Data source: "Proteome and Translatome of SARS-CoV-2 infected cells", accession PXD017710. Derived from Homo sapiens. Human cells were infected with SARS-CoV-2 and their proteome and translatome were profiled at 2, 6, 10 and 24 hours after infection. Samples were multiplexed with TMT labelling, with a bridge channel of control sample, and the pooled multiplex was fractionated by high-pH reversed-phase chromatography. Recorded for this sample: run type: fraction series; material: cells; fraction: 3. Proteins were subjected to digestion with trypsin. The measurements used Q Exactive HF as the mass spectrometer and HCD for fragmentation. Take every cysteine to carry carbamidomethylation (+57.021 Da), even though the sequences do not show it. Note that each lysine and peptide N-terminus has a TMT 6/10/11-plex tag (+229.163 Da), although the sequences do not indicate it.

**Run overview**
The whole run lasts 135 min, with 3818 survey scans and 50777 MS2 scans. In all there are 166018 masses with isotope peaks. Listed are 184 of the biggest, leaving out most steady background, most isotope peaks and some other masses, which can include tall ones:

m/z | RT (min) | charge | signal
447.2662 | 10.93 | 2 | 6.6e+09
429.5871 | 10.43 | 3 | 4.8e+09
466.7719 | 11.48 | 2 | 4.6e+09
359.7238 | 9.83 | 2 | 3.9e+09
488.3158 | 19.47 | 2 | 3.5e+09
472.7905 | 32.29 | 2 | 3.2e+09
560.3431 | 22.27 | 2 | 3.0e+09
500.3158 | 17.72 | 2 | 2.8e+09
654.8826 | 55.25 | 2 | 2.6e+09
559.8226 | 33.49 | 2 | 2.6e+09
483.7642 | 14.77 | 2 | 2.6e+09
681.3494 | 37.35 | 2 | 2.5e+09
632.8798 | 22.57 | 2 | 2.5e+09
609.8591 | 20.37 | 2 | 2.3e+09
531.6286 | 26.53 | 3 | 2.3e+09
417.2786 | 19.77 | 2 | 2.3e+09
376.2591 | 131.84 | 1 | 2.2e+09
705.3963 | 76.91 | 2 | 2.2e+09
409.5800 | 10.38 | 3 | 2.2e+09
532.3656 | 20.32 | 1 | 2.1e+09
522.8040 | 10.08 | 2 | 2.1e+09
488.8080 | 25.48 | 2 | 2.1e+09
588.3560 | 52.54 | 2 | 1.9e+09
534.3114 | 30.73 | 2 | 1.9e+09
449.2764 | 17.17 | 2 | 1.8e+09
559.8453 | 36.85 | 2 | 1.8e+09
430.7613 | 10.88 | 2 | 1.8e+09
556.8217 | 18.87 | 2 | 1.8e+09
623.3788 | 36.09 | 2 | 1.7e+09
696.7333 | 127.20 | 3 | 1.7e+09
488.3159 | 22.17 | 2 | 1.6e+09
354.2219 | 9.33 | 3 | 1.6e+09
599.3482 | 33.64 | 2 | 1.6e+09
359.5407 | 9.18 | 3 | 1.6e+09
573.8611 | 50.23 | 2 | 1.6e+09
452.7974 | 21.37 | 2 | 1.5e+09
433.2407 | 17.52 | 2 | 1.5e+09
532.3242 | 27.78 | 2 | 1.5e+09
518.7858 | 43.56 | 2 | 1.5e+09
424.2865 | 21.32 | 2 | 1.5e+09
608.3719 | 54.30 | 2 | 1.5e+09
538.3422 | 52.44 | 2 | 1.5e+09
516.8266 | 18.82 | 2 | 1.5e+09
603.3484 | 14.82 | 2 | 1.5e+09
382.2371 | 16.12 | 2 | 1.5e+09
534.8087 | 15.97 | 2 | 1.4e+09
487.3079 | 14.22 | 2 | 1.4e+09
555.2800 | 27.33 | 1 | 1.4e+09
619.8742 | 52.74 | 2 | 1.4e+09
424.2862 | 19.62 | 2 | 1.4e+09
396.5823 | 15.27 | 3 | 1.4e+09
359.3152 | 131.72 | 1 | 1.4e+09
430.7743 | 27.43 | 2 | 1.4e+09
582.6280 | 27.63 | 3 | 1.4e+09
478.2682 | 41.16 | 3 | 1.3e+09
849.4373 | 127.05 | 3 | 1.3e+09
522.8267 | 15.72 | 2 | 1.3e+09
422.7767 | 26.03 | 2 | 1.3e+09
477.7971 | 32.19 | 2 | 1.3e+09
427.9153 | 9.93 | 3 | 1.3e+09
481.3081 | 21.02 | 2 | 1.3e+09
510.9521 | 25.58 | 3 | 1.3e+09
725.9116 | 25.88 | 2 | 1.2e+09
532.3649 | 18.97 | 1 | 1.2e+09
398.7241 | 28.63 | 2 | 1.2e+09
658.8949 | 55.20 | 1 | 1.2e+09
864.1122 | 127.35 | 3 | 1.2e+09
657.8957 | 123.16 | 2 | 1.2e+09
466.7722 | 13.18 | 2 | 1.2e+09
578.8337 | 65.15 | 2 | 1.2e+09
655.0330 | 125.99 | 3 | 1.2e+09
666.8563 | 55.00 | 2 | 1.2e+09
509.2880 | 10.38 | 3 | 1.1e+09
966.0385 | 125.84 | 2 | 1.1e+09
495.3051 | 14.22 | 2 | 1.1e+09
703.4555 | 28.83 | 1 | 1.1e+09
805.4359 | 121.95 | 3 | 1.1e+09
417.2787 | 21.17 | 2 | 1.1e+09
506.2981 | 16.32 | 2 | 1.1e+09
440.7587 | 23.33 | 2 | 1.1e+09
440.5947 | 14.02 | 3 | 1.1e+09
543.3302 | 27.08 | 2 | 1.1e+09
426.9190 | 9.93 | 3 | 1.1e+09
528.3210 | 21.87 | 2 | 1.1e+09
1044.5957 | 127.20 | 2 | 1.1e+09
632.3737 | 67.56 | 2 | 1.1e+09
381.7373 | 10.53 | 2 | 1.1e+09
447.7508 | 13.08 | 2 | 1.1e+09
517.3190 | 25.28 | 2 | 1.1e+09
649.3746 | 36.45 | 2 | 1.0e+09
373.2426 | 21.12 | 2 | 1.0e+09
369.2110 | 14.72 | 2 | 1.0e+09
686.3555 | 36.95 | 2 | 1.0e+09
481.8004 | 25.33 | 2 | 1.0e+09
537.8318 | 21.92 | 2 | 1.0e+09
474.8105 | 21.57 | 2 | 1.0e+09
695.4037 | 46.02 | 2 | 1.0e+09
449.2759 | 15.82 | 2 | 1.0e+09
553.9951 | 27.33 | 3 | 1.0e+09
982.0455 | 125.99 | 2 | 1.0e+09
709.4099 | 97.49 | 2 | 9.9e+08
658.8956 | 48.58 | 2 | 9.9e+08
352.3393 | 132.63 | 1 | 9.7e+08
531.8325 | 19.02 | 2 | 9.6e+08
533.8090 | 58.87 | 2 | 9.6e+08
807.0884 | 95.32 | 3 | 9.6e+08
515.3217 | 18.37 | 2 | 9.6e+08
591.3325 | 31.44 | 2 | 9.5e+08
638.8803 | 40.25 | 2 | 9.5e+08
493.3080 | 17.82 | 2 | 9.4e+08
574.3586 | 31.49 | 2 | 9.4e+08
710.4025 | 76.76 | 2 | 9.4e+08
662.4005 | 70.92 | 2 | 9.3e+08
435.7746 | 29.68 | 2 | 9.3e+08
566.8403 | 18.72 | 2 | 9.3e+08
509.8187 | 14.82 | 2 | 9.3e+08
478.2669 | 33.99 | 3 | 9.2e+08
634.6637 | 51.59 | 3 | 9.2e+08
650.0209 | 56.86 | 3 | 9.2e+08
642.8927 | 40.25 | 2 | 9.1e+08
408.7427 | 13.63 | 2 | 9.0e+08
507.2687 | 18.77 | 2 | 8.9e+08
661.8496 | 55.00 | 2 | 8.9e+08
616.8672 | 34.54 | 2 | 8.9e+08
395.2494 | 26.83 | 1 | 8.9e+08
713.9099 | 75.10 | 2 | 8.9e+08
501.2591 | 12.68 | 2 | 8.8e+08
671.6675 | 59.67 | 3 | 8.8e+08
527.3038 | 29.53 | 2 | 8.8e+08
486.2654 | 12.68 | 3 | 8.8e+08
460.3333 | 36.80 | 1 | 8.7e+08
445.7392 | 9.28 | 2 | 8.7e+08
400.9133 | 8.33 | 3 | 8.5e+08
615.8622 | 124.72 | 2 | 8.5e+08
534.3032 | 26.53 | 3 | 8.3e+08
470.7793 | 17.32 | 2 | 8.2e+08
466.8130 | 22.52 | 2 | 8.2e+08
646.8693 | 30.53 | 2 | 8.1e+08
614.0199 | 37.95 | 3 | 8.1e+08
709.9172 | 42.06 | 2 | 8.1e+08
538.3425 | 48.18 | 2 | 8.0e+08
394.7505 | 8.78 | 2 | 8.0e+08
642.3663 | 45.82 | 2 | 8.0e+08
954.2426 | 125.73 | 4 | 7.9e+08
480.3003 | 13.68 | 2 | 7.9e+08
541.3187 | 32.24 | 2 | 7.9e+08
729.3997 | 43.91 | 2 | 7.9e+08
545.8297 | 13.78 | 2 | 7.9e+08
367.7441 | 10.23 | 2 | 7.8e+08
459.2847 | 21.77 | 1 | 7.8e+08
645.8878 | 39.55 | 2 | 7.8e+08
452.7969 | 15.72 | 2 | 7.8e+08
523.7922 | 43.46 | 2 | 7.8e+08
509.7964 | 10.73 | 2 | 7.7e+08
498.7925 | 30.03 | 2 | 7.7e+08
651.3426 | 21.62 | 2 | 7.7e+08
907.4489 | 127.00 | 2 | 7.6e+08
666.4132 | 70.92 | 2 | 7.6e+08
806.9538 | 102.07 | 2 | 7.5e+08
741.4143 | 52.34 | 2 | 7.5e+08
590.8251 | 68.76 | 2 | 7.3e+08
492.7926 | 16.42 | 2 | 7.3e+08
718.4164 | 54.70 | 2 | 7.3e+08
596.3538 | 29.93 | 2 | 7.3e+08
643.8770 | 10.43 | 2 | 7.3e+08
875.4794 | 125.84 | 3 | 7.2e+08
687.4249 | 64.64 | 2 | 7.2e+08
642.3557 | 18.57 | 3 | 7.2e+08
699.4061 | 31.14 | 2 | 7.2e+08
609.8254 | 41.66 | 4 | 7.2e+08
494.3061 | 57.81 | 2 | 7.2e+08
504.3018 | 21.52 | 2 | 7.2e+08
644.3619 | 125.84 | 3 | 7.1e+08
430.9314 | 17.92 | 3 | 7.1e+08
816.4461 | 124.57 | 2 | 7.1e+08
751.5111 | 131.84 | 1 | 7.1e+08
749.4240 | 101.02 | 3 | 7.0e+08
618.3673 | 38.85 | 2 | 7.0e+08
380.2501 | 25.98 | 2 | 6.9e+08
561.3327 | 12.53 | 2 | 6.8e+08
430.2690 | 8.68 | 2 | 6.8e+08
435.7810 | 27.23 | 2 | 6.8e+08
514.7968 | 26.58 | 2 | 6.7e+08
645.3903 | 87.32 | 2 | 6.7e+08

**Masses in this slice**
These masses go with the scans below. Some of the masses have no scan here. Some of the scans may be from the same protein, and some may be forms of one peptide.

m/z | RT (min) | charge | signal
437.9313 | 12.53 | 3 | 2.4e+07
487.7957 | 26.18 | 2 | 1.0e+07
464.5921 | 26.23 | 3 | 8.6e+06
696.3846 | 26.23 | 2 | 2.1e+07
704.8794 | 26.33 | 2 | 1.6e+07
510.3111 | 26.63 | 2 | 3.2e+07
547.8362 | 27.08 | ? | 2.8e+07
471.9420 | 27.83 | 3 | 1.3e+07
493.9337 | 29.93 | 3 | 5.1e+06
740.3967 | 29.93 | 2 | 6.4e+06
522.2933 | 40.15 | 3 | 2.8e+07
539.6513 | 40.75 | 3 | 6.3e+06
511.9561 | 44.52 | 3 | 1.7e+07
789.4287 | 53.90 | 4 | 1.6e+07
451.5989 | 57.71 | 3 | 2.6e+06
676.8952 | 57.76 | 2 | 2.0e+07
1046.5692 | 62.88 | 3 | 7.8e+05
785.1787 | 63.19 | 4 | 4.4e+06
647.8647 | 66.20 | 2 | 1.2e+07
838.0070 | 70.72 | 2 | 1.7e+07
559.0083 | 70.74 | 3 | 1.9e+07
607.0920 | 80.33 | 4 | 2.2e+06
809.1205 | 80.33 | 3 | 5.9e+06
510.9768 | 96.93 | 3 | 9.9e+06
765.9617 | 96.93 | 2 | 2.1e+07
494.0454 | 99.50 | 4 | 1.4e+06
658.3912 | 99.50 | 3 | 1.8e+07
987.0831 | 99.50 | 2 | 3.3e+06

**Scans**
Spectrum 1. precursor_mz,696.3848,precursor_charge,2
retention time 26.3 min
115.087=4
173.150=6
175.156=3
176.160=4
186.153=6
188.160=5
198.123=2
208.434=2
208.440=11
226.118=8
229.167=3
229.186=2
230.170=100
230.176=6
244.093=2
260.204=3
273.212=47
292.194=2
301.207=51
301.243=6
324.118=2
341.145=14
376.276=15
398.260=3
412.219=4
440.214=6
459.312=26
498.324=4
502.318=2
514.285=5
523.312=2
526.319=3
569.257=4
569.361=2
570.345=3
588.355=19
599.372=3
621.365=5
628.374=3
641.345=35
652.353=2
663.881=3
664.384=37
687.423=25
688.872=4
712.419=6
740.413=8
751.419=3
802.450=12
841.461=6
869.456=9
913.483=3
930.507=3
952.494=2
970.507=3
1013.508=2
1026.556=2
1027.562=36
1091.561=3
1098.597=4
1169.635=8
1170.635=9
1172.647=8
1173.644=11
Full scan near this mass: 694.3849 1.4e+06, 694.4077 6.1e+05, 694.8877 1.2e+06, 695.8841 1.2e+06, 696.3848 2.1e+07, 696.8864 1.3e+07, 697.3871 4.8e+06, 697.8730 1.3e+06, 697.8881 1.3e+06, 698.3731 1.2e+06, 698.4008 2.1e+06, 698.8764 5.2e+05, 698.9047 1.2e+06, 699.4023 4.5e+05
Ion assignments:
  230.170 tag ion
  301.207 b1
  273.212 a1
  664.384 p-CH4SO 2+
  1027.562 y7-CH4SO
  641.345 b4
  459.312 y2-CH4SO
  687.423 y4-CH4SO
  588.355 y3-CH4SO
  376.276 y1
  341.145 internal PQD
  802.450 y5-CH4SO
  869.456 b6
  740.413 b5
  712.419 a5
  440.214 internal PQDV
  841.461 a6
  569.257 internal PQDVE
  498.324 a3
  526.319 b3
  398.260 b2
  1091.561 y7
  930.507 y6-CH4SO
  751.419 y4
  652.353 y3
  523.312 y2
  952.494 b7-CH4SO
Proposed sequence: APQDVEM(+15.99)K (99%)

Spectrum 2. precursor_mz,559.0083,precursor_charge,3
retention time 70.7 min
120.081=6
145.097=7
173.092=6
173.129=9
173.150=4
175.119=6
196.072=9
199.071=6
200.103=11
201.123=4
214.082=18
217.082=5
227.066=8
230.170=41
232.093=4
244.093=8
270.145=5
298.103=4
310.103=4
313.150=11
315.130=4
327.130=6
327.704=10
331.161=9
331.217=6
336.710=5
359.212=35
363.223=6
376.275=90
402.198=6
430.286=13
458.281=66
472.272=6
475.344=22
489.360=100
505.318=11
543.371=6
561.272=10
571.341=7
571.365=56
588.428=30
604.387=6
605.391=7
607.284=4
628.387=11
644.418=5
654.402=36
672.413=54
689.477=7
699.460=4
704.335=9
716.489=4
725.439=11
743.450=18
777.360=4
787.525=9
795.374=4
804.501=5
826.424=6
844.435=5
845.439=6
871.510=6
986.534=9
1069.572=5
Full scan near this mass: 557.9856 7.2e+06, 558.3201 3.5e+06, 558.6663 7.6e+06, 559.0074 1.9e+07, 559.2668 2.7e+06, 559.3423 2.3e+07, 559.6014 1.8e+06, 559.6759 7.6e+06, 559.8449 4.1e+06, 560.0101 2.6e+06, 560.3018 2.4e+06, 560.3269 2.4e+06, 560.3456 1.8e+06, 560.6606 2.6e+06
Ion assignments:
  489.360 y2
  376.275 y1
  458.281 b2
  571.365 b3
  672.413 b4
  230.170 tag ion
  654.402 b4-H2O
  359.212 b1
  588.428 y3
  743.450 b5
  430.286 a2
  725.439 b5-H2O
  200.103 internal AQ
  173.129 internal TV-CO
  986.534 b7
  244.093 internal QD
  689.477 y4
  145.097 internal TA-CO
  543.371 a3
  199.071 internal DT-H2O
  173.092 internal TA
  871.510 b6
  331.217 a1
  1069.572 b8-H2O
  217.082 internal DT
  804.501 y5
  644.418 a4
  201.123 internal TV
  315.130 internal AQD
Proposed sequence: EVITAQDTVIK (99%)
Likely also present: NAGVEGSLIVEK (3+), giving b3 472.272, y2 505.318, b4 571.341, y3 604.387, b7 844.435

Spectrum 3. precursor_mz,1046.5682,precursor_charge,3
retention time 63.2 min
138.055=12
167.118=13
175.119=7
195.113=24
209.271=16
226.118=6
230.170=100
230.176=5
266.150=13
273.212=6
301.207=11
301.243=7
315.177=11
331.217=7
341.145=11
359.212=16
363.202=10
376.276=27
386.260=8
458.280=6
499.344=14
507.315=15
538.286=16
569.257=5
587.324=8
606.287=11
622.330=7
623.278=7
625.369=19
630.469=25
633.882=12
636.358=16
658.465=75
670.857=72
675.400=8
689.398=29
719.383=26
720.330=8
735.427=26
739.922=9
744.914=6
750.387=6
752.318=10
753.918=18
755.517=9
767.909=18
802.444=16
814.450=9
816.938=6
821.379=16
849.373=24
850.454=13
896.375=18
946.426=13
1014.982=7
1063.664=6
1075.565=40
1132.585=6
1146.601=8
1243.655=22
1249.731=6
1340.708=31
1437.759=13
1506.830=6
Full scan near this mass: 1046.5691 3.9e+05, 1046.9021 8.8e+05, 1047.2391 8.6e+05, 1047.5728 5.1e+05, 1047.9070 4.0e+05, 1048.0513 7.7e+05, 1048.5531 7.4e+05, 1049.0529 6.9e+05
Ion assignments:
  230.170 tag ion
  658.465 b2
  670.857 y10 2+
  1075.565 y7
  1340.708 y10
  689.398 b10 2+
  376.276 y1
  735.427 y4
  719.383 y11 2+
  630.469 a2
  195.113 internal PP
  1243.655 y9
  625.369 b9 2+
  767.909 y12 2+
  753.918 b11 2+
  359.212 y4-H2O 2+
  538.286 y7 2+
  636.358 y3
  802.444 b12 2+
  507.315 y2
  850.454 y5
  167.118 internal PP-CO
  1437.759 y11
  266.150 internal PPA
  606.287 internal PPAPQD
  301.207 b1
  341.145 internal PQD
  363.202 internal PPPA
  755.517 b3
  1146.601 y8
  622.330 y9 2+
  744.914 b11-H2O 2+
  1506.830 b11
  1249.731 b9
  273.212 a1
  226.118 internal PQ
  1063.664 b7
  569.257 internal PQDVE
Proposed sequence: AKPPPGGGEQEPPPPPAPQDVEMK (99%)

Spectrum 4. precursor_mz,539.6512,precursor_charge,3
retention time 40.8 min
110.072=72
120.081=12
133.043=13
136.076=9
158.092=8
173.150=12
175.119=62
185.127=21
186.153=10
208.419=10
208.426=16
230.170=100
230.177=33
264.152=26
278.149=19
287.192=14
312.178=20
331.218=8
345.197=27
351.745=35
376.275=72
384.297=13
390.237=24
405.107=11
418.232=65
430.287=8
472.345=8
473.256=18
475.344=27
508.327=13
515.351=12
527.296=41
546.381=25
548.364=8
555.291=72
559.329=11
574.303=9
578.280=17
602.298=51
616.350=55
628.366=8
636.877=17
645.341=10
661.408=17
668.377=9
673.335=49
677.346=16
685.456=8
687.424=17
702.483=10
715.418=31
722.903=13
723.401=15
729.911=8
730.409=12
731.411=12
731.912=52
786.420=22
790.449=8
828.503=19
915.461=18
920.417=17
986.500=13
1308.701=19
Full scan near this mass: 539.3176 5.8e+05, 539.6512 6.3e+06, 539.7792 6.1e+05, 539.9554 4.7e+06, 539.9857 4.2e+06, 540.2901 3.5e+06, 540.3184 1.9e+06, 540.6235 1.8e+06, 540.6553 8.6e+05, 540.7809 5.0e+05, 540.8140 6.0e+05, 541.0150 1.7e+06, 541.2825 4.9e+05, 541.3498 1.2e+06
Ion assignments:
  230.170 tag ion
  175.119 y1
  602.298 b3
  673.335 b4
  351.745 y4 2+
  345.197 b1
  786.420 b5
  473.256 b2
  915.461 b6
  636.877 y9 2+
  508.327 y7 2+
  986.500 b7
  515.351 y2-NH3
  702.483 y4
  645.341 a4
  574.303 a3
  628.366 y9-NH3 2+
  685.456 y4-NH3
  158.092 y1-NH3
Proposed sequence: DQEALEAVKR (99%)

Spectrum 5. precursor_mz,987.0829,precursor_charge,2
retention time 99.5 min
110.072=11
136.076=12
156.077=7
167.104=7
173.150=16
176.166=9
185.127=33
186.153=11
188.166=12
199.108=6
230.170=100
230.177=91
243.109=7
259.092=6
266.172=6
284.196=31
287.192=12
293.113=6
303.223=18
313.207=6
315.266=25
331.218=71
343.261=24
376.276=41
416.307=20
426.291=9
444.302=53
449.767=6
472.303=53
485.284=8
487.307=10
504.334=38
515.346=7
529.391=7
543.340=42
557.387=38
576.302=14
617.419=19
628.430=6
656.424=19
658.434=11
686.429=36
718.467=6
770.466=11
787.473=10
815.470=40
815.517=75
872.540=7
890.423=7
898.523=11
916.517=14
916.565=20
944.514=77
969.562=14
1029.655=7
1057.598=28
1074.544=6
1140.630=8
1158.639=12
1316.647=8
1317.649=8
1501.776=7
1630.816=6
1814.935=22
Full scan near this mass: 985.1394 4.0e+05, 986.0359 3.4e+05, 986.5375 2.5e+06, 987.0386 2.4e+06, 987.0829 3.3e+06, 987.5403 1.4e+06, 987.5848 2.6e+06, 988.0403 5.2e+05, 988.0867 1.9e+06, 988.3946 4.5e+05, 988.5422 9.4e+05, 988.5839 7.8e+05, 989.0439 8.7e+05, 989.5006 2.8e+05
Ion assignments:
  230.170 tag ion
  944.514 b6
  815.517 y5
  331.218 b1
  444.302 b2
  376.276 y1
  815.470 b5
  557.387 b3
  504.334 y2
  686.429 b4
  1057.598 b7
  916.565 y6
  416.307 a2
  617.419 y3
  303.223 a1
  916.517 a6
  1158.639 b8
  658.434 a4
  487.307 y2-NH3
  787.473 a5
  426.291 b2-H2O
  1140.630 b8-H2O
  1029.655 y7
  529.391 a3
  199.108 internal TP
  718.467 y4
  259.092 internal EE
Proposed sequence: TILEEEITPTIQK (99%)

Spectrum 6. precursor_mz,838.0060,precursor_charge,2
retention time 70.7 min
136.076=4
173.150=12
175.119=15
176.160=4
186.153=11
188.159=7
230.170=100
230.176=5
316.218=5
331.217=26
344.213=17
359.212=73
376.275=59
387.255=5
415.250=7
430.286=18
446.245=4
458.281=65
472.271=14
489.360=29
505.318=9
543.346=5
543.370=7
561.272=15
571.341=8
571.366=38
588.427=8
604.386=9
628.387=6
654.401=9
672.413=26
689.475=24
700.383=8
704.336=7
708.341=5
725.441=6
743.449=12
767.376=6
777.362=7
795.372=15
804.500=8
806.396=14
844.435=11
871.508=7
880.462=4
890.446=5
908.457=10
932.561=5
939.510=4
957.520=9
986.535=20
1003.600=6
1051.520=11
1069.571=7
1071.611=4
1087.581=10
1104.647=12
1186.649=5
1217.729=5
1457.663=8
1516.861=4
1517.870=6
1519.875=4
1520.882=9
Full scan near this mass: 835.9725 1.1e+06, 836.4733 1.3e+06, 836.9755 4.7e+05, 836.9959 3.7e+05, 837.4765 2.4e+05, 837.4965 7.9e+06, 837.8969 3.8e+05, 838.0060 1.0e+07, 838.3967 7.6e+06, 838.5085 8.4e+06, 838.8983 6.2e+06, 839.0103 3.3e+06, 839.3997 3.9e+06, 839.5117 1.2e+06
Same neutral mass as scan 2, in a different charge state and at about the same time. Recurring here: scan 2's b5, b6, b7, y1, y2, y3, y4 and y5.
Ion assignments:
  230.170 tag ion
  359.212 b1
  458.281 b2
  376.275 y1
  571.366 b3
  489.360 y2
  672.413 b4
  331.217 a1
  689.475 y4
  986.535 b7
  430.286 a2
  1104.647 y8
  743.449 b5
  1087.581 b8
  654.401 b4-H2O
  588.427 y3
  804.500 y5
  543.370 a3
  871.508 b6
  1069.571 b8-H2O
  1003.600 y7
  725.441 b5-H2O
  932.561 y6
  1217.729 y9
  1186.649 b9
Proposed sequence: EVITAQDTVIK (99%)
Likely also present: NAGVEGSLIVEK (2+), giving b2 415.250, b3 472.271, y2 505.318, b4 571.341, y3 604.386, b5 700.383, b7 844.435, b8 957.520

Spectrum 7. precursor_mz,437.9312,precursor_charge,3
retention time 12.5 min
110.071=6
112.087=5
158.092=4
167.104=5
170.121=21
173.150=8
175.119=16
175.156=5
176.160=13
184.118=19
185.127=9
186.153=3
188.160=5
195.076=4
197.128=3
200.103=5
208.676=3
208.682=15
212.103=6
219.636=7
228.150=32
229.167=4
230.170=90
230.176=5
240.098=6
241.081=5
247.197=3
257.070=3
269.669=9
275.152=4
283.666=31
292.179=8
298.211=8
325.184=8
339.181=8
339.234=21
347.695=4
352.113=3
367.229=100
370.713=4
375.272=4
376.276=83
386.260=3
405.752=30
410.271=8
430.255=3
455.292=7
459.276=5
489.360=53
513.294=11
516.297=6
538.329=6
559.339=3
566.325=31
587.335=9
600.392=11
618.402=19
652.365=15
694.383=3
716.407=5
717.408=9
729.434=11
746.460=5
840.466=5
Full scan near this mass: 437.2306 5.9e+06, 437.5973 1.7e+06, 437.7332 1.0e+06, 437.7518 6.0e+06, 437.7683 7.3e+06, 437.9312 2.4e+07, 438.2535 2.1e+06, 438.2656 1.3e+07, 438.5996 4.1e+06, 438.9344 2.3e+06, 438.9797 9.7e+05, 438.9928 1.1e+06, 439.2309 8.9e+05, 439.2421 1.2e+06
Ion assignments:
  367.229 b1
  230.170 tag ion
  376.276 y1
  489.360 y2
  283.666 b3 2+
  566.325 b3
  339.234 a1
  618.402 y3
  184.118 b1 2+
  600.392 y3-H2O
  729.434 y4-NH3
  292.179 y5 3+
  410.271 a2
  339.181 b4-NH3 2+
  219.636 b2 2+
  110.071 immonium H
  538.329 a3
  746.460 y4
  200.103 internal AQ
  275.152 b3-NH3 2+
  347.695 b4 2+
  694.383 b4
Proposed sequence: HAQQELK (99%)

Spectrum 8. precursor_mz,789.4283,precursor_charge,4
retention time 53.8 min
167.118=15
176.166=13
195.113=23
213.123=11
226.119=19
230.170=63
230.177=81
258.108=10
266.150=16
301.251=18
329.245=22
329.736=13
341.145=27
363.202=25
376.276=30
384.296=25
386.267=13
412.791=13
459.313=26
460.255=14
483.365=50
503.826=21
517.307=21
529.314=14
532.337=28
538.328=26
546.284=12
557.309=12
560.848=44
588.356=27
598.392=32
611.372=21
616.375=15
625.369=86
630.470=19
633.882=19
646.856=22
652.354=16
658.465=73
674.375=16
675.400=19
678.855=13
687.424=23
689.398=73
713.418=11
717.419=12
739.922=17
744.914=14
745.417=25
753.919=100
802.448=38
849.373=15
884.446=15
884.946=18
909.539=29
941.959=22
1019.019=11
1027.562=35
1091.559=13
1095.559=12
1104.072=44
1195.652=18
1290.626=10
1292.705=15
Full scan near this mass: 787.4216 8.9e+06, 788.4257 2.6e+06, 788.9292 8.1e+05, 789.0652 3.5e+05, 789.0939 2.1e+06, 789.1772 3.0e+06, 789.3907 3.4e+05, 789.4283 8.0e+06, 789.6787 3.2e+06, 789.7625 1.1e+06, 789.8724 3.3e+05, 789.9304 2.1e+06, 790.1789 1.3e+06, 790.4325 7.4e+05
Ion assignments:
  753.919 b11 2+
  625.369 b9 2+
  658.465 b2
  689.398 b10 2+
  230.170 tag ion
  560.848 b8 2+
  802.448 b12 2+
  1027.562 y7-CH4SO
  376.276 y1
  532.337 b7 2+
  588.356 y3-CH4SO
  341.145 internal PQD
  459.313 y2-CH4SO
  363.202 internal PPPA
  745.417 b11-H2O 2+ iso1
  687.424 y4-CH4SO
  646.856 y10-CH4SO 2+
  503.826 b6 2+
  630.470 a2
  1195.652 y9-CH4SO
  266.150 internal PPA
  652.354 y3
  1292.705 y10-CH4SO
  460.255 internal PPPPA
  744.914 b11-H2O 2+
  678.855 y10 2+
  329.736 b2 2+
  1091.559 y7
  557.309 internal PPPPPA
  546.284 y7 2+
Proposed sequence: AKPPPGGGEQEPPPPPAPQDVEM(+15.99)K at M+1 (99%)

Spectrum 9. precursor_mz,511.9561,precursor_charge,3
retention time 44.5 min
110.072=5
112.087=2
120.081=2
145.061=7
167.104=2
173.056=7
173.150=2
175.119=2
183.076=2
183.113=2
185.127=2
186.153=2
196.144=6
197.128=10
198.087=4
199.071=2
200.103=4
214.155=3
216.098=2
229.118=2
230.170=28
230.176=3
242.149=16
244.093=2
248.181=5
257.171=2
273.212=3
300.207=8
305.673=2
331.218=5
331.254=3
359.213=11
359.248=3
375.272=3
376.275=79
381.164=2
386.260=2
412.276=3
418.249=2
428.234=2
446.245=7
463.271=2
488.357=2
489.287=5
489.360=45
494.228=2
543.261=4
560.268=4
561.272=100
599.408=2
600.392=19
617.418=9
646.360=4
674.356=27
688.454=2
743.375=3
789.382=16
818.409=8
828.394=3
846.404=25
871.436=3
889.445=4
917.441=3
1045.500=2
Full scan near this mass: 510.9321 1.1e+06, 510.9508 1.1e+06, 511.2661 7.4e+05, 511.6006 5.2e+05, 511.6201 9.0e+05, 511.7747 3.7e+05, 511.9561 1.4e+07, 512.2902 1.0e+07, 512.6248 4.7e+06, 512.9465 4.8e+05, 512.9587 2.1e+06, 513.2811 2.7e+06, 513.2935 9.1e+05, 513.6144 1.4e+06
Ion assignments:
  376.275 y1
  489.360 y2
  230.170 tag ion
  846.404 b5
  600.392 y3-NH3
  617.418 y3
  818.409 a5
  889.445 a6
  917.441 b6
  359.248 y1-NH3
  828.394 b5-H2O
  688.454 y4
  599.408 y3-H2O
  1045.500 b7
Proposed sequence: QEEETAQLK (95%)

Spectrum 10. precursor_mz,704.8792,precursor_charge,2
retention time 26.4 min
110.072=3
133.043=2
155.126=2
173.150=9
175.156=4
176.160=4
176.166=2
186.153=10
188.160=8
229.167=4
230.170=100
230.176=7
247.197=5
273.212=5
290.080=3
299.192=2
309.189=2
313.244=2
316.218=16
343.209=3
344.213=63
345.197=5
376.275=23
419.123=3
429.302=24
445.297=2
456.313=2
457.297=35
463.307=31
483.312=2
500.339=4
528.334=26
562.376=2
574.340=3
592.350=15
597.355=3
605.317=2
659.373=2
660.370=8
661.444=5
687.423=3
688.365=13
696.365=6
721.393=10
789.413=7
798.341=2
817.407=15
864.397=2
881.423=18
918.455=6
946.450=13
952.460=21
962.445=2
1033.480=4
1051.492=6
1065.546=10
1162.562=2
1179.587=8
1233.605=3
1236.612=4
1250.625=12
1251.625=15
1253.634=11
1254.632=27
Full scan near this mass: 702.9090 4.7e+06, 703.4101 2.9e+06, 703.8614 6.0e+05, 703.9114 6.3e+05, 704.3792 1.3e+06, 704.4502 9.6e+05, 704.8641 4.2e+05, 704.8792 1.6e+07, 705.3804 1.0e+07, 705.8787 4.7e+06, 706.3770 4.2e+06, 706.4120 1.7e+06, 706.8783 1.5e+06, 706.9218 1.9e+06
Ion assignments:
  230.170 tag ion
  344.213 b1
  457.297 b2
  463.307 y2
  528.334 b3
  429.302 a2
  376.275 y1
  952.460 y6
  881.423 y5
  316.218 a1
  817.407 b5
  592.350 y3
  688.365 b4
  946.450 b6
  1065.546 y7
  721.393 y4
  660.370 a4
  789.413 a5
  918.455 a6
  696.365 p-NH3 2+
  1033.480 b7
  500.339 a3
  574.340 y3-H2O
  419.123 internal CEE
  290.080 internal CE
  133.043 immonium C(cam)
  864.397 y5-NH3
  445.297 y2-H2O
Proposed sequence: NLACEESK (99%)

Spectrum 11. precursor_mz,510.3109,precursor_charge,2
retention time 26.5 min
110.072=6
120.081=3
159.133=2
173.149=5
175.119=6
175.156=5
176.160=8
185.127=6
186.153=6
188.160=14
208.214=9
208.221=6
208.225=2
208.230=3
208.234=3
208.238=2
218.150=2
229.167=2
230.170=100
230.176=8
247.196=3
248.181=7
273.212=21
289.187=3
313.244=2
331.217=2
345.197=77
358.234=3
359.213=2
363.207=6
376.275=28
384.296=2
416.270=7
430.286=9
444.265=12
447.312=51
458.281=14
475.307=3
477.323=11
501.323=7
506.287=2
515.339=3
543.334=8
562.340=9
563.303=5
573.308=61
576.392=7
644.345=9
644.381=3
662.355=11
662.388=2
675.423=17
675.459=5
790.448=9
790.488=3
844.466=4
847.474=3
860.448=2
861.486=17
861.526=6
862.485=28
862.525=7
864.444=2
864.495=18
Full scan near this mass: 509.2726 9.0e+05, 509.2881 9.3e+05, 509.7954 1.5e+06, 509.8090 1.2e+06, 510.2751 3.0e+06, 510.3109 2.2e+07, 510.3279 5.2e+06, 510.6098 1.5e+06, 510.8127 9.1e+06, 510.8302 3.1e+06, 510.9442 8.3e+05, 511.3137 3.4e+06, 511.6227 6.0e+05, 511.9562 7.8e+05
Ion assignments: none made
Proposed sequence: unidentified

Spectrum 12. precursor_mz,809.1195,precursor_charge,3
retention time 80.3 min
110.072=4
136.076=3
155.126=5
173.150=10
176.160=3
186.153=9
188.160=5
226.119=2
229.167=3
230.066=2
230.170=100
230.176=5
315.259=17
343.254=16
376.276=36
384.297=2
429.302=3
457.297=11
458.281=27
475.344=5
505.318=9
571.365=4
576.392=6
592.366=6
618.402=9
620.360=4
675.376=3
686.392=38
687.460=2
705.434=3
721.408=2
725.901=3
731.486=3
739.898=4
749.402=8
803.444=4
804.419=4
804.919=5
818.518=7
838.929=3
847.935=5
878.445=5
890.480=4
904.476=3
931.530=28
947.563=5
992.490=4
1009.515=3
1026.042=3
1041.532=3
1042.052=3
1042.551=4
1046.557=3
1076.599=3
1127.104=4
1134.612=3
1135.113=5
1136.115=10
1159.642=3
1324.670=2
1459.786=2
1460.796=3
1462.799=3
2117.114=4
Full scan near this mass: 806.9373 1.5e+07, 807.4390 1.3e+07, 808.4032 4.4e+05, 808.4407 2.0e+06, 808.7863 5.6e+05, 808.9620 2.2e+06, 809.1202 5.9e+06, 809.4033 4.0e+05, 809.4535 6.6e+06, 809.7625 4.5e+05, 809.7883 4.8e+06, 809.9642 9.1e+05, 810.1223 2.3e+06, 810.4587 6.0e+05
Ion assignments:
  230.170 tag ion
  376.276 y1
  315.259 a1
  343.254 b1
  457.297 b2
  505.318 y2
  618.402 y3
  749.402 b4
  818.518 y5
  592.366 a3
  847.935 b10 2+
  804.919 b9 2+ iso1
  947.563 y6
  878.445 b5
  804.419 b9 2+
  1042.551 y13 2+ iso1
  620.360 b3
  992.490 b6
  803.444 p-NH3 3+
  739.898 b8 2+
  136.076 immonium Y
  675.376 b7 2+
  904.476 b11 2+
  1076.599 y7
  731.486 y4
  838.929 b10-H2O 2+
  1042.052 y13 2+
  429.302 a2
  721.408 a4
Proposed sequence: LNYEENKEESLLEK (99%)

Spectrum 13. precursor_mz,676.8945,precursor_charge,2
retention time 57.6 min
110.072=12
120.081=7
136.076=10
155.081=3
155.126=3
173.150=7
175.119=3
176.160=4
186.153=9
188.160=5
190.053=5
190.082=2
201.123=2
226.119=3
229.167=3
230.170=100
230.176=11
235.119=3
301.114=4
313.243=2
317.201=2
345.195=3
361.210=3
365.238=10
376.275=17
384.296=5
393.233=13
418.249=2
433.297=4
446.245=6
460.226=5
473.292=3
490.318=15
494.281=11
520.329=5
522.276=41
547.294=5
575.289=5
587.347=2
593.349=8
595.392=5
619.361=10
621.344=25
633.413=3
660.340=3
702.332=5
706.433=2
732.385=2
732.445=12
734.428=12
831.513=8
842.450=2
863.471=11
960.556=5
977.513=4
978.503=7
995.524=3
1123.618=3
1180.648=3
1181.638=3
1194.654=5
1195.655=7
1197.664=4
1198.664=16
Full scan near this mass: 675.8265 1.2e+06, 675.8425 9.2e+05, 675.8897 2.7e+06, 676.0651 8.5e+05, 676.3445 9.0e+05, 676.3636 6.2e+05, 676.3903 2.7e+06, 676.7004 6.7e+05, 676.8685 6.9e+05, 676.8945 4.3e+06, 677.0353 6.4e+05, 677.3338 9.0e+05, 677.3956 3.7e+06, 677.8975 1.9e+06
Ion assignments:
  230.170 tag ion
  522.276 b2
  621.344 b3
  376.275 y1
  490.318 y2
  393.233 b1
  734.428 b4
  732.445 y4
  494.281 a2
  863.471 b5
  365.238 a1
  619.361 y3
  136.076 immonium Y
  831.513 y5
  593.349 a3
  960.556 y6
  977.513 b6
  473.292 y2-NH3
  706.433 a4
Proposed sequence: YEVLENK (99%)

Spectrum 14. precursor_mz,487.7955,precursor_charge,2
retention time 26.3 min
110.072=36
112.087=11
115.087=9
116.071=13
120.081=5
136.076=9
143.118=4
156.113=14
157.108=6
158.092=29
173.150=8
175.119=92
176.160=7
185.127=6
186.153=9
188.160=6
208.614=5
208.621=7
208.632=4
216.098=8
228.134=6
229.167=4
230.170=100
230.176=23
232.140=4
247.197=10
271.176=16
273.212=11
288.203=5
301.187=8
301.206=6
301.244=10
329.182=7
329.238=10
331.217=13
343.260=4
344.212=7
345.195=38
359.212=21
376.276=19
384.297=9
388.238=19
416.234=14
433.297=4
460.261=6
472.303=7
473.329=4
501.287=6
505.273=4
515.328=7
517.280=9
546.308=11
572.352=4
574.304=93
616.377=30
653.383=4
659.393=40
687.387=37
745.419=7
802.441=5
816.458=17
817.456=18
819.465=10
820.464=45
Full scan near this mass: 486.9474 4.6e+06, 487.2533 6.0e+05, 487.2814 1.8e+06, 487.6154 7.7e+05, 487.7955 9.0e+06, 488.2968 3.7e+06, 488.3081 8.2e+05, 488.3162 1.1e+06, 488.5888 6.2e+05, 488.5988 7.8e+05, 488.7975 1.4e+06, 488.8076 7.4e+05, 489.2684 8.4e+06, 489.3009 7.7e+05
Ion assignments:
  230.170 tag ion
  574.304 b4
  175.119 y1
  659.393 a5
  687.387 b5
  616.377 y6
  158.092 y1-NH3
  359.212 b1
  271.176 y2-NH3
  331.217 a1
  546.308 a4
  112.087 immonium R-NH3
  517.280 b3
  216.098 internal TGG
  515.328 y5
  329.182 internal TGGI
  157.108 y1-H2O
  460.261 b2
  228.134 internal GGI
  288.203 y2
Proposed sequence: ETGGILR (99%)

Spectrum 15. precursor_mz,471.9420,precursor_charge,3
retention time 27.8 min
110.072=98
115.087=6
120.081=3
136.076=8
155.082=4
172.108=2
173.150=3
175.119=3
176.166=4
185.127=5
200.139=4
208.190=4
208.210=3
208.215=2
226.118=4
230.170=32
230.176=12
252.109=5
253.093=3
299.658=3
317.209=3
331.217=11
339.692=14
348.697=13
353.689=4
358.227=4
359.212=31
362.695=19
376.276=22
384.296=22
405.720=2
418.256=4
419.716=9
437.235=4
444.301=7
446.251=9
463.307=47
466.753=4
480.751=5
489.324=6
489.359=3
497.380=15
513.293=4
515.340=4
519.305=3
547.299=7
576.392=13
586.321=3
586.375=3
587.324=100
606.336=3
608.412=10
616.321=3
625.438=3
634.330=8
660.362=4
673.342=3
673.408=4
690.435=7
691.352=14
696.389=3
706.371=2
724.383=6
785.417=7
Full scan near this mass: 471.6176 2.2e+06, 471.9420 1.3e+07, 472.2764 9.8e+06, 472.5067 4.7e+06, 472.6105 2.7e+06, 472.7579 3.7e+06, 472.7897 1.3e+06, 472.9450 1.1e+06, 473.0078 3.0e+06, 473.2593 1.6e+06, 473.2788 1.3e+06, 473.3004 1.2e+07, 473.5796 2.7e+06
Ion assignments:
  587.324 b3
  110.072 immonium H
  463.307 y2
  230.170 tag ion
  359.212 b1
  376.276 y1
  362.695 b4 2+
  576.392 y3
  331.217 a1
  419.716 b5 2+
  444.301 a2
  690.435 y4
  724.383 b4
  252.109 internal HN
  673.408 y4-NH3
  353.689 b4-H2O 2+
  696.389 a4
  253.093 internal DH
  519.305 y7-H2O 2+
  706.371 b4-H2O
Proposed sequence: ELDHNISK (99%)

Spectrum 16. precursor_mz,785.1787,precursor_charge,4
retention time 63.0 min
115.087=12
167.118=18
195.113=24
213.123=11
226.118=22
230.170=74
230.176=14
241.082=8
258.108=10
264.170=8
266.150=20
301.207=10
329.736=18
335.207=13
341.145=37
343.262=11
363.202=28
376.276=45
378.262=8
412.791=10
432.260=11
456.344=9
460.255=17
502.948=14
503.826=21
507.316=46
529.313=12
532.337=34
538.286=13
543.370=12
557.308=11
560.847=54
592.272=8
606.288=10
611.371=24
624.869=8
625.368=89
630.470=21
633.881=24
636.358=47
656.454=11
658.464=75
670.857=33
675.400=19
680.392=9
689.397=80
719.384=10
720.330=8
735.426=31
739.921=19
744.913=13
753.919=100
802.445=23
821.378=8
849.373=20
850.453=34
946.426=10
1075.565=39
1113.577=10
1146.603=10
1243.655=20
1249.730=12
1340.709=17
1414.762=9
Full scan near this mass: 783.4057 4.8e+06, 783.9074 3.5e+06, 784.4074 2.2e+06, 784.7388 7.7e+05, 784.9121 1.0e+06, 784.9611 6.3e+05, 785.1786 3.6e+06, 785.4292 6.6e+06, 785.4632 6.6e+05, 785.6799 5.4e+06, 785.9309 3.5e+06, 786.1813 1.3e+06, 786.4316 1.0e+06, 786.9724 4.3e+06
The same neutral mass as scan 3, in a different charge state and at about the same time. Shared peaks include scan 3's y5, y7, y7 2+, y8, y9, y10, y10 2+ and y11 2+.
Ion assignments:
  753.919 b11 2+
  625.368 b9 2+
  689.397 b10 2+
  658.464 b2
  230.170 tag ion
  560.847 b8 2+
  636.358 y3
  507.316 y2
  376.276 y1
  1075.565 y7
  341.145 internal PQD
  532.337 b7 2+
  850.453 y5
  670.857 y10 2+
  735.426 y4
  363.202 internal PPPA
  195.113 internal PP
  802.445 b12 2+
  226.118 internal PQ
  503.826 b6 2+
  630.470 a2
  266.150 internal PPA
  1243.655 y9
  329.736 b2 2+
  167.118 internal PP-CO
  1340.709 y10
  460.255 internal PPPPA
  538.286 y7 2+
  744.913 b11-H2O 2+
  1249.730 b9
  557.308 internal PPPPPA
  301.207 b1
  606.288 internal PPAPQD
  719.384 y11 2+
  258.108 internal EQ
  1146.603 y8
  680.392 b10-H2O 2+
  378.262 b3 2+
Proposed sequence: AKPPPGGGEQEPPPPPAPQDVEMK (99%)

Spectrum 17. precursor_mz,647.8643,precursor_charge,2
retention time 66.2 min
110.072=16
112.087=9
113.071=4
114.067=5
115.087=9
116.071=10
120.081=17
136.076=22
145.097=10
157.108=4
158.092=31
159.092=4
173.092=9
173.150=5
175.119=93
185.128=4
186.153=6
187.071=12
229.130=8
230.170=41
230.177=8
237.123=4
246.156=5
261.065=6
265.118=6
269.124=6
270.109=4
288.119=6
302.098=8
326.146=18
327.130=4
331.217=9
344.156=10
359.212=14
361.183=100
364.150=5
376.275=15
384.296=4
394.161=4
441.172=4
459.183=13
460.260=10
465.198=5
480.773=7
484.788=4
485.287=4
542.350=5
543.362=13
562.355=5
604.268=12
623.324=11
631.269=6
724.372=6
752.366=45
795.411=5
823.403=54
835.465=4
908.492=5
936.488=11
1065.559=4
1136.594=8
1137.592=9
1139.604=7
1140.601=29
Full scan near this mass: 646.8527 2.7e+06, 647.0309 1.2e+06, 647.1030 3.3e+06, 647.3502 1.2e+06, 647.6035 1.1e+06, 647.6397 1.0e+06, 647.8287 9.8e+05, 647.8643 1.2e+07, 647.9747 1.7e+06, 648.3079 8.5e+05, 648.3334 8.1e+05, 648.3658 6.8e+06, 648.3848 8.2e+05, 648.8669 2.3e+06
Ion assignments:
  175.119 y1
  823.403 b5
  752.366 b4
  230.170 tag ion
  158.092 y1-NH3
  136.076 immonium Y
  359.212 b1
  543.362 y5
  936.488 b6
  623.324 b3
  460.260 b2
  112.087 immonium R-NH3
  331.217 a1
  229.130 y2-NH3
  724.372 a4
  246.156 y2
  465.198 internal TYEA
  364.150 internal YEA
  795.411 a5
  908.492 a6
  157.108 y1-H2O
  394.161 internal TYE
  835.465 y7
Proposed sequence: ETYEALLAR (99%)

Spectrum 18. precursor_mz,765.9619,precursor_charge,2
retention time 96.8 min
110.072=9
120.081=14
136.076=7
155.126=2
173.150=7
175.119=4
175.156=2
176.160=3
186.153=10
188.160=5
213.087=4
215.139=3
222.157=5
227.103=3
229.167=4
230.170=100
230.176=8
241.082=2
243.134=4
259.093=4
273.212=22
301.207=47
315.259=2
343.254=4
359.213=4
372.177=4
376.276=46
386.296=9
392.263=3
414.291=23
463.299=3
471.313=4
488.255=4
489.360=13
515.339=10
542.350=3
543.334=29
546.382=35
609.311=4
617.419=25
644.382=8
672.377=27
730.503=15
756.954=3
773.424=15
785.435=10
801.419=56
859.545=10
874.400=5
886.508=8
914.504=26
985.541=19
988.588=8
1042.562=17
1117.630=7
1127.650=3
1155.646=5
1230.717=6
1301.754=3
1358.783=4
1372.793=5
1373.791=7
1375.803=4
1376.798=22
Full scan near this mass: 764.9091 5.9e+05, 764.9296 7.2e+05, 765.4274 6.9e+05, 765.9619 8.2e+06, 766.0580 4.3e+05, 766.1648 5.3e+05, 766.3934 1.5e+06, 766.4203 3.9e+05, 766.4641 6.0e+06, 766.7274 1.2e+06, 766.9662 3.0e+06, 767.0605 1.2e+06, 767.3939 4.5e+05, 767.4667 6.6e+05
Ion assignments:
  230.170 tag ion
  801.419 b5
  301.207 b1
  376.276 y1
  546.382 y3
  543.334 b3
  672.377 b4
  914.504 b6
  617.419 y4
  414.291 b2
  273.212 a1
  985.541 b7
  1042.562 b8
  773.424 a5
  730.503 y5
  489.360 y2
  515.339 a3
  859.545 y6
  386.296 a2
  886.508 a6
  644.382 a4
  988.588 y7
  1117.630 y8
  1230.717 y9
  1155.646 b9
  372.177 internal LEE
  243.134 internal LE
  259.093 internal EE
  756.954 p-H2O 2+
  1127.650 a9
  215.139 internal LE-CO
  241.082 internal EE-H2O
Proposed sequence: ALEEELAGLK (99%)

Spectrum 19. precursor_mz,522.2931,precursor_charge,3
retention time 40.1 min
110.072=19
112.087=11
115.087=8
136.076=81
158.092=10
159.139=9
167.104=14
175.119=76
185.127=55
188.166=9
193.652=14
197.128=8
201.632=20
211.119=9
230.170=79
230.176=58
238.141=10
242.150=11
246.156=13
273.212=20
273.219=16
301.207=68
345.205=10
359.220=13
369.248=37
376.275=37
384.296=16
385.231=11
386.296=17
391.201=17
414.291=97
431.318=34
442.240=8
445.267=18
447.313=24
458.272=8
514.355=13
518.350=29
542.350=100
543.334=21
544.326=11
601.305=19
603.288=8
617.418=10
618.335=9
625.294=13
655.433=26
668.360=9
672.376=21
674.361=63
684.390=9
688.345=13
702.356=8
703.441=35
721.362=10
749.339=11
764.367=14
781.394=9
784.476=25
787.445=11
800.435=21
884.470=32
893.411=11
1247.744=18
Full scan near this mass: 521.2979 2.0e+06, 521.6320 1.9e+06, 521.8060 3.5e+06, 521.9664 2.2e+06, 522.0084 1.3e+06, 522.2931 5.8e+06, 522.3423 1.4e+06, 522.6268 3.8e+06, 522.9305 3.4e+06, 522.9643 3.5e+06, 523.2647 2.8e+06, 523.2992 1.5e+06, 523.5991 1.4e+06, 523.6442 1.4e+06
Ion assignments:
  542.350 b3
  414.291 b2
  136.076 immonium Y
  230.170 tag ion
  175.119 y1
  301.207 b1
  655.433 b4
  784.476 b5
  201.632 y3 2+
  273.212 a1
  601.305 y5-NH3
  386.296 a2
  391.201 y6 2+
  764.367 y6-NH3
  514.355 a3
  893.411 y7-NH3
  112.087 immonium R-NH3
  385.231 y3-NH3
  242.150 internal IQ
  158.092 y1-NH3
  618.335 y5
  781.394 y6
Proposed sequence: AIQLEYSEARR (99%)

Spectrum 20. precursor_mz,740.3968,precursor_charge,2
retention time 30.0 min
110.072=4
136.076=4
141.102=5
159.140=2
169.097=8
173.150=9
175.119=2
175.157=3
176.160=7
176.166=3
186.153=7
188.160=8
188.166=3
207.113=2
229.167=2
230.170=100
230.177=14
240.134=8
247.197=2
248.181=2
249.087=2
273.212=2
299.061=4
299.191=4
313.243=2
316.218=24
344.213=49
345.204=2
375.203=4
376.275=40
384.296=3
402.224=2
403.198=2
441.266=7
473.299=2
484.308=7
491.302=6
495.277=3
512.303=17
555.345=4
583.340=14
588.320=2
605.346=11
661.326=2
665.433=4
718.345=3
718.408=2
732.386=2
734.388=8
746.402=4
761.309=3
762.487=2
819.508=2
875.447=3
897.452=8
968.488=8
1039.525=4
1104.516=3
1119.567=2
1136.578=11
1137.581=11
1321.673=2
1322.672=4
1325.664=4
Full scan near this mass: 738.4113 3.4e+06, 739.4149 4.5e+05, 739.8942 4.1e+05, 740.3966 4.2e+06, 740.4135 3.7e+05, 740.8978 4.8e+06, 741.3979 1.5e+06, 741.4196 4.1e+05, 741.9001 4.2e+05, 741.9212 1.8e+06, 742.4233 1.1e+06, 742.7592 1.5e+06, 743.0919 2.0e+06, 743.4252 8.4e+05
Ion assignments:
  230.170 tag ion
  344.213 b1
  376.275 y1
  316.218 a1
  512.303 b3
  583.340 b4
  1137.581 y8 iso1
  605.346 y3
  1136.578 y8
  897.452 y5
  240.134 internal PAA
  968.488 y6
  169.097 internal PA
  734.388 y4
  441.266 b2
  484.308 a3
  491.302 y2
  141.102 internal PA-CO
  136.076 immonium Y
  746.402 b5
  555.345 a4
  1039.525 y7
  875.447 b6
  1104.516 b8
  495.277 b3-NH3
  403.198 internal PAAY
  718.408 a5
  588.320 y3-NH3
Proposed sequence: NPAAYENDK (99%)

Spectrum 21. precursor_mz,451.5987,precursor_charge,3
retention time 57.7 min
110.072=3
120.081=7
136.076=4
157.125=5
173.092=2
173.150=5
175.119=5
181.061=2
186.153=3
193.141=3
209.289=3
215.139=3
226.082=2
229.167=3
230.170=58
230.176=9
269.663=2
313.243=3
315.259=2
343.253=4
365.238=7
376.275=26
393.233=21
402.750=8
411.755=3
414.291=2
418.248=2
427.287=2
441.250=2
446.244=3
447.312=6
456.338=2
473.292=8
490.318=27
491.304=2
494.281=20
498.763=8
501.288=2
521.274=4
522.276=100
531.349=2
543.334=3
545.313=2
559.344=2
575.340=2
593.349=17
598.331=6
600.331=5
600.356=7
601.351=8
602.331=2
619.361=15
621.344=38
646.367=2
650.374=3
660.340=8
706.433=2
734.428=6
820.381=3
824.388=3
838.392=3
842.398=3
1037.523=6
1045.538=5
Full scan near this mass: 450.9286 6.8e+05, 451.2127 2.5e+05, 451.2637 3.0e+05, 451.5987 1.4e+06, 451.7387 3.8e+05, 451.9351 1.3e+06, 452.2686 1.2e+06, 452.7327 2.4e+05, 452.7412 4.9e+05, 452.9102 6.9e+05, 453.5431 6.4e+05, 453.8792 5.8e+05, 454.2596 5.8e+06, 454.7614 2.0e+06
The same neutral mass as scan 13, in a different charge state and at about the same time. Shared peaks include that scan's b1, b2, b3, b4, y1, y2 and y3.
Ion assignments:
  522.276 b2
  230.170 tag ion
  621.344 b3
  490.318 y2
  376.275 y1
  393.233 b1
  494.281 a2
  593.349 a3
  619.361 y3
  601.351 y3-H2O
  473.292 y2-NH3
  365.238 a1
  734.428 b4
  136.076 immonium Y
  602.331 y3-NH3
  706.433 a4
Proposed sequence: YEVLENK (99%)

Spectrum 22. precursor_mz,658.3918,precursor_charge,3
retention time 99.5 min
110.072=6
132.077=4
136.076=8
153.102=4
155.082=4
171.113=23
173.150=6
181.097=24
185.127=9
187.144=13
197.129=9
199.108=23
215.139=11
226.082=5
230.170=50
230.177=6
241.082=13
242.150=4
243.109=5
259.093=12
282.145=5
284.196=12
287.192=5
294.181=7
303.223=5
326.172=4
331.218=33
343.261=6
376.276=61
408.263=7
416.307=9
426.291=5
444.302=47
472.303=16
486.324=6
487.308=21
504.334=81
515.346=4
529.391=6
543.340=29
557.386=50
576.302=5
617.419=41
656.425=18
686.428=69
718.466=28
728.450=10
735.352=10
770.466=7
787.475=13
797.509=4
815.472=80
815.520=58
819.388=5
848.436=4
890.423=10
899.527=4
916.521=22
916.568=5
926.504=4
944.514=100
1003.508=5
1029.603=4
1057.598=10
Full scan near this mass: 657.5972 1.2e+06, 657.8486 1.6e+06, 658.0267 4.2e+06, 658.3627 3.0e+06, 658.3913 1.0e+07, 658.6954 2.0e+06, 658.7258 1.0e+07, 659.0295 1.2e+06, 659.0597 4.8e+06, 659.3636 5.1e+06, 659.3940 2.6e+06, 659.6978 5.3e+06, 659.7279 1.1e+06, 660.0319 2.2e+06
Same neutral mass as scan 5, at another charge and at about the same time. Recurring here: that scan's b6, b7, y1, y2, y3, y4, y5 and y6.
Ion assignments:
  944.514 b6
  504.334 y2
  815.472 b5
  686.428 b4
  376.276 y1
  815.520 y5
  230.170 tag ion
  557.386 b3
  444.302 b2
  617.419 y3
  331.218 b1
  718.466 y4
  181.097 internal TP-H2O
  171.113 internal TP-CO
  199.108 internal TP
  916.521 a6
  487.308 y2-NH3
  187.144 internal IT-CO
  241.082 internal EE-H2O
  787.475 a5
  259.093 internal EE
  215.139 internal IT
  1057.598 b7
  416.307 a2
  197.129 internal IT-H2O
  408.263 y5 2+
  486.324 y2-H2O
  529.391 a3
  426.291 b2-H2O
  303.223 a1
  916.568 y6
  926.504 b6-H2O
  1029.603 a7
  797.509 y5-H2O
  242.150 internal IQ
Proposed sequence: TILEEEITPTIQK (99%)

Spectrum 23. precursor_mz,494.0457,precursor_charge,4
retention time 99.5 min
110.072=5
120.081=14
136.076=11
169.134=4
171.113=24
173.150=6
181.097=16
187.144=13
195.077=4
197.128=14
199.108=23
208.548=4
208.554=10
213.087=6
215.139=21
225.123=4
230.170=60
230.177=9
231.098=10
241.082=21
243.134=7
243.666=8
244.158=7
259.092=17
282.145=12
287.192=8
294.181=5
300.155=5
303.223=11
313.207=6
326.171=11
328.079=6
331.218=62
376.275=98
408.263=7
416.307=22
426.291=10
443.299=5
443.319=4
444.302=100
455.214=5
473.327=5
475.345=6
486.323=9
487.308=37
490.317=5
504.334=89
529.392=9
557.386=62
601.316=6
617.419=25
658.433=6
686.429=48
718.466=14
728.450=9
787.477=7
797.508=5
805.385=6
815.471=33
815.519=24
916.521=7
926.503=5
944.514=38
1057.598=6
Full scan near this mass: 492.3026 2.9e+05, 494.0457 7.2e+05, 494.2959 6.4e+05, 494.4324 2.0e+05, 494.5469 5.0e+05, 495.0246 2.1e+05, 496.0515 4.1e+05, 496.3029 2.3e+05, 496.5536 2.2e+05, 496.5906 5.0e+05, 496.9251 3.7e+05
Same neutral mass as scan 22, in a different charge state and at about the same time. Recurring here: that scan's b6, b7, y1, y2, y3, y4, y5 and y5 2+.
Ion assignments:
  444.302 b2
  376.275 y1
  504.334 y2
  331.218 b1
  557.386 b3
  230.170 tag ion
  686.429 b4
  944.514 b6
  487.308 y2-NH3
  815.471 b5
  617.419 y3
  171.113 internal TP-CO
  815.519 y5
  199.108 internal TP
  416.307 a2
  241.082 internal EE-H2O
  215.139 internal IT
  259.092 internal EE
  181.097 internal TP-H2O
  718.466 y4
  197.128 internal IT-H2O
  187.144 internal IT-CO
  282.145 internal TPT-H2O
  303.223 a1
  231.098 internal EE-CO
  426.291 b2-H2O
  486.323 y2-H2O
  529.392 a3
  244.158 y2-NH3 2+
  408.263 y5 2+
  787.477 a5
  916.521 a6
  243.134 internal LE
  658.433 a4
  1057.598 b7
  926.503 b6-H2O
  797.508 y5-H2O
  300.155 internal TPT
  225.123 internal LE-H2O
Proposed sequence: TILEEEITPTIQK (99%)

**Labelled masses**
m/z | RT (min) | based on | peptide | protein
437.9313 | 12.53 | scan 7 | HAQQELK | SMC2
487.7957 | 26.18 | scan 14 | ETGGILR | SMC2
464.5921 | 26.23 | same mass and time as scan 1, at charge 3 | APQDVEM(+15.99)K | PSMD3 (or a close relative)
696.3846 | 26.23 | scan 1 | APQDVEM(+15.99)K | PSMD3 (or a close relative)
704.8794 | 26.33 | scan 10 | NLACEESK | SMC2
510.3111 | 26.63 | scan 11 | unknown | -
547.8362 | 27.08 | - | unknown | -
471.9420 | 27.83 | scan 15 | ELDHNISK | SMC2
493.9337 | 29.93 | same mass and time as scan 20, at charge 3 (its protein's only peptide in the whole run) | NPAAYENDK | UQCRQ (rests on one peptide)
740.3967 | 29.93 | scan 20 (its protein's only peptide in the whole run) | NPAAYENDK | UQCRQ (rests on one peptide)
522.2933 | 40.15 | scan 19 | AIQLEYSEARR | PSMD3
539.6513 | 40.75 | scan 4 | DQEALEAVKR | SMC2
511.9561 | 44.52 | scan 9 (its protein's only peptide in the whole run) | QEEETAQLK | RABGAP1L (rests on one peptide)
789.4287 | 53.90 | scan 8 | AKPPPGGGEQEPPPPPAPQDVEM(+15.99)K at M+1 | PSMD3
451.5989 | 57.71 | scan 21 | YEVLENK | SMC2
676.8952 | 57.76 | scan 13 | YEVLENK | SMC2
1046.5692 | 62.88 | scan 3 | AKPPPGGGEQEPPPPPAPQDVEMK | PSMD3
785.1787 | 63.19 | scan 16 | AKPPPGGGEQEPPPPPAPQDVEMK | PSMD3
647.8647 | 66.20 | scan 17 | ETYEALLAR | SMC2
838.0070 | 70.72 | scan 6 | EVITAQDTVIK | SMC2
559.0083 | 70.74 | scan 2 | EVITAQDTVIK | SMC2
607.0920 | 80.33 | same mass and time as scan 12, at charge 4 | LNYEENKEESLLEK | SMC2
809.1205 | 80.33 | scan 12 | LNYEENKEESLLEK | SMC2
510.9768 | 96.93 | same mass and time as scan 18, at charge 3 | ALEEELAGLK | SMC2
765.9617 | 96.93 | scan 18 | ALEEELAGLK | SMC2
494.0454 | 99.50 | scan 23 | TILEEEITPTIQK | SMC2
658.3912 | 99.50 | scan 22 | TILEEEITPTIQK | SMC2
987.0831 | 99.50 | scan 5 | TILEEEITPTIQK | SMC2

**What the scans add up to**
- Scans 1, 3, 8, 16 and 19: 3 peptides of 26S proteasome non-ATPase regulatory subunit 3 (PSMD3, O43242). These scans cover residues 15-38 and 297-307 of its 534 residues. 1 of the peptides could also come from a close relative.
- Scans 2, 4, 5, 6, 7, 10, 12, 13, 14, 15, 17, 18, 21, 22 and 23: 11 peptides of Structural maintenance of chromosomes protein 2 (SMC2, O95347). These scans cover residues 197-209, 291-297, 323-330, 425-431, 447-456, 468-481, 494-502, 697-706, 773-779, 880-890 and 912-919 of its 1197 residues.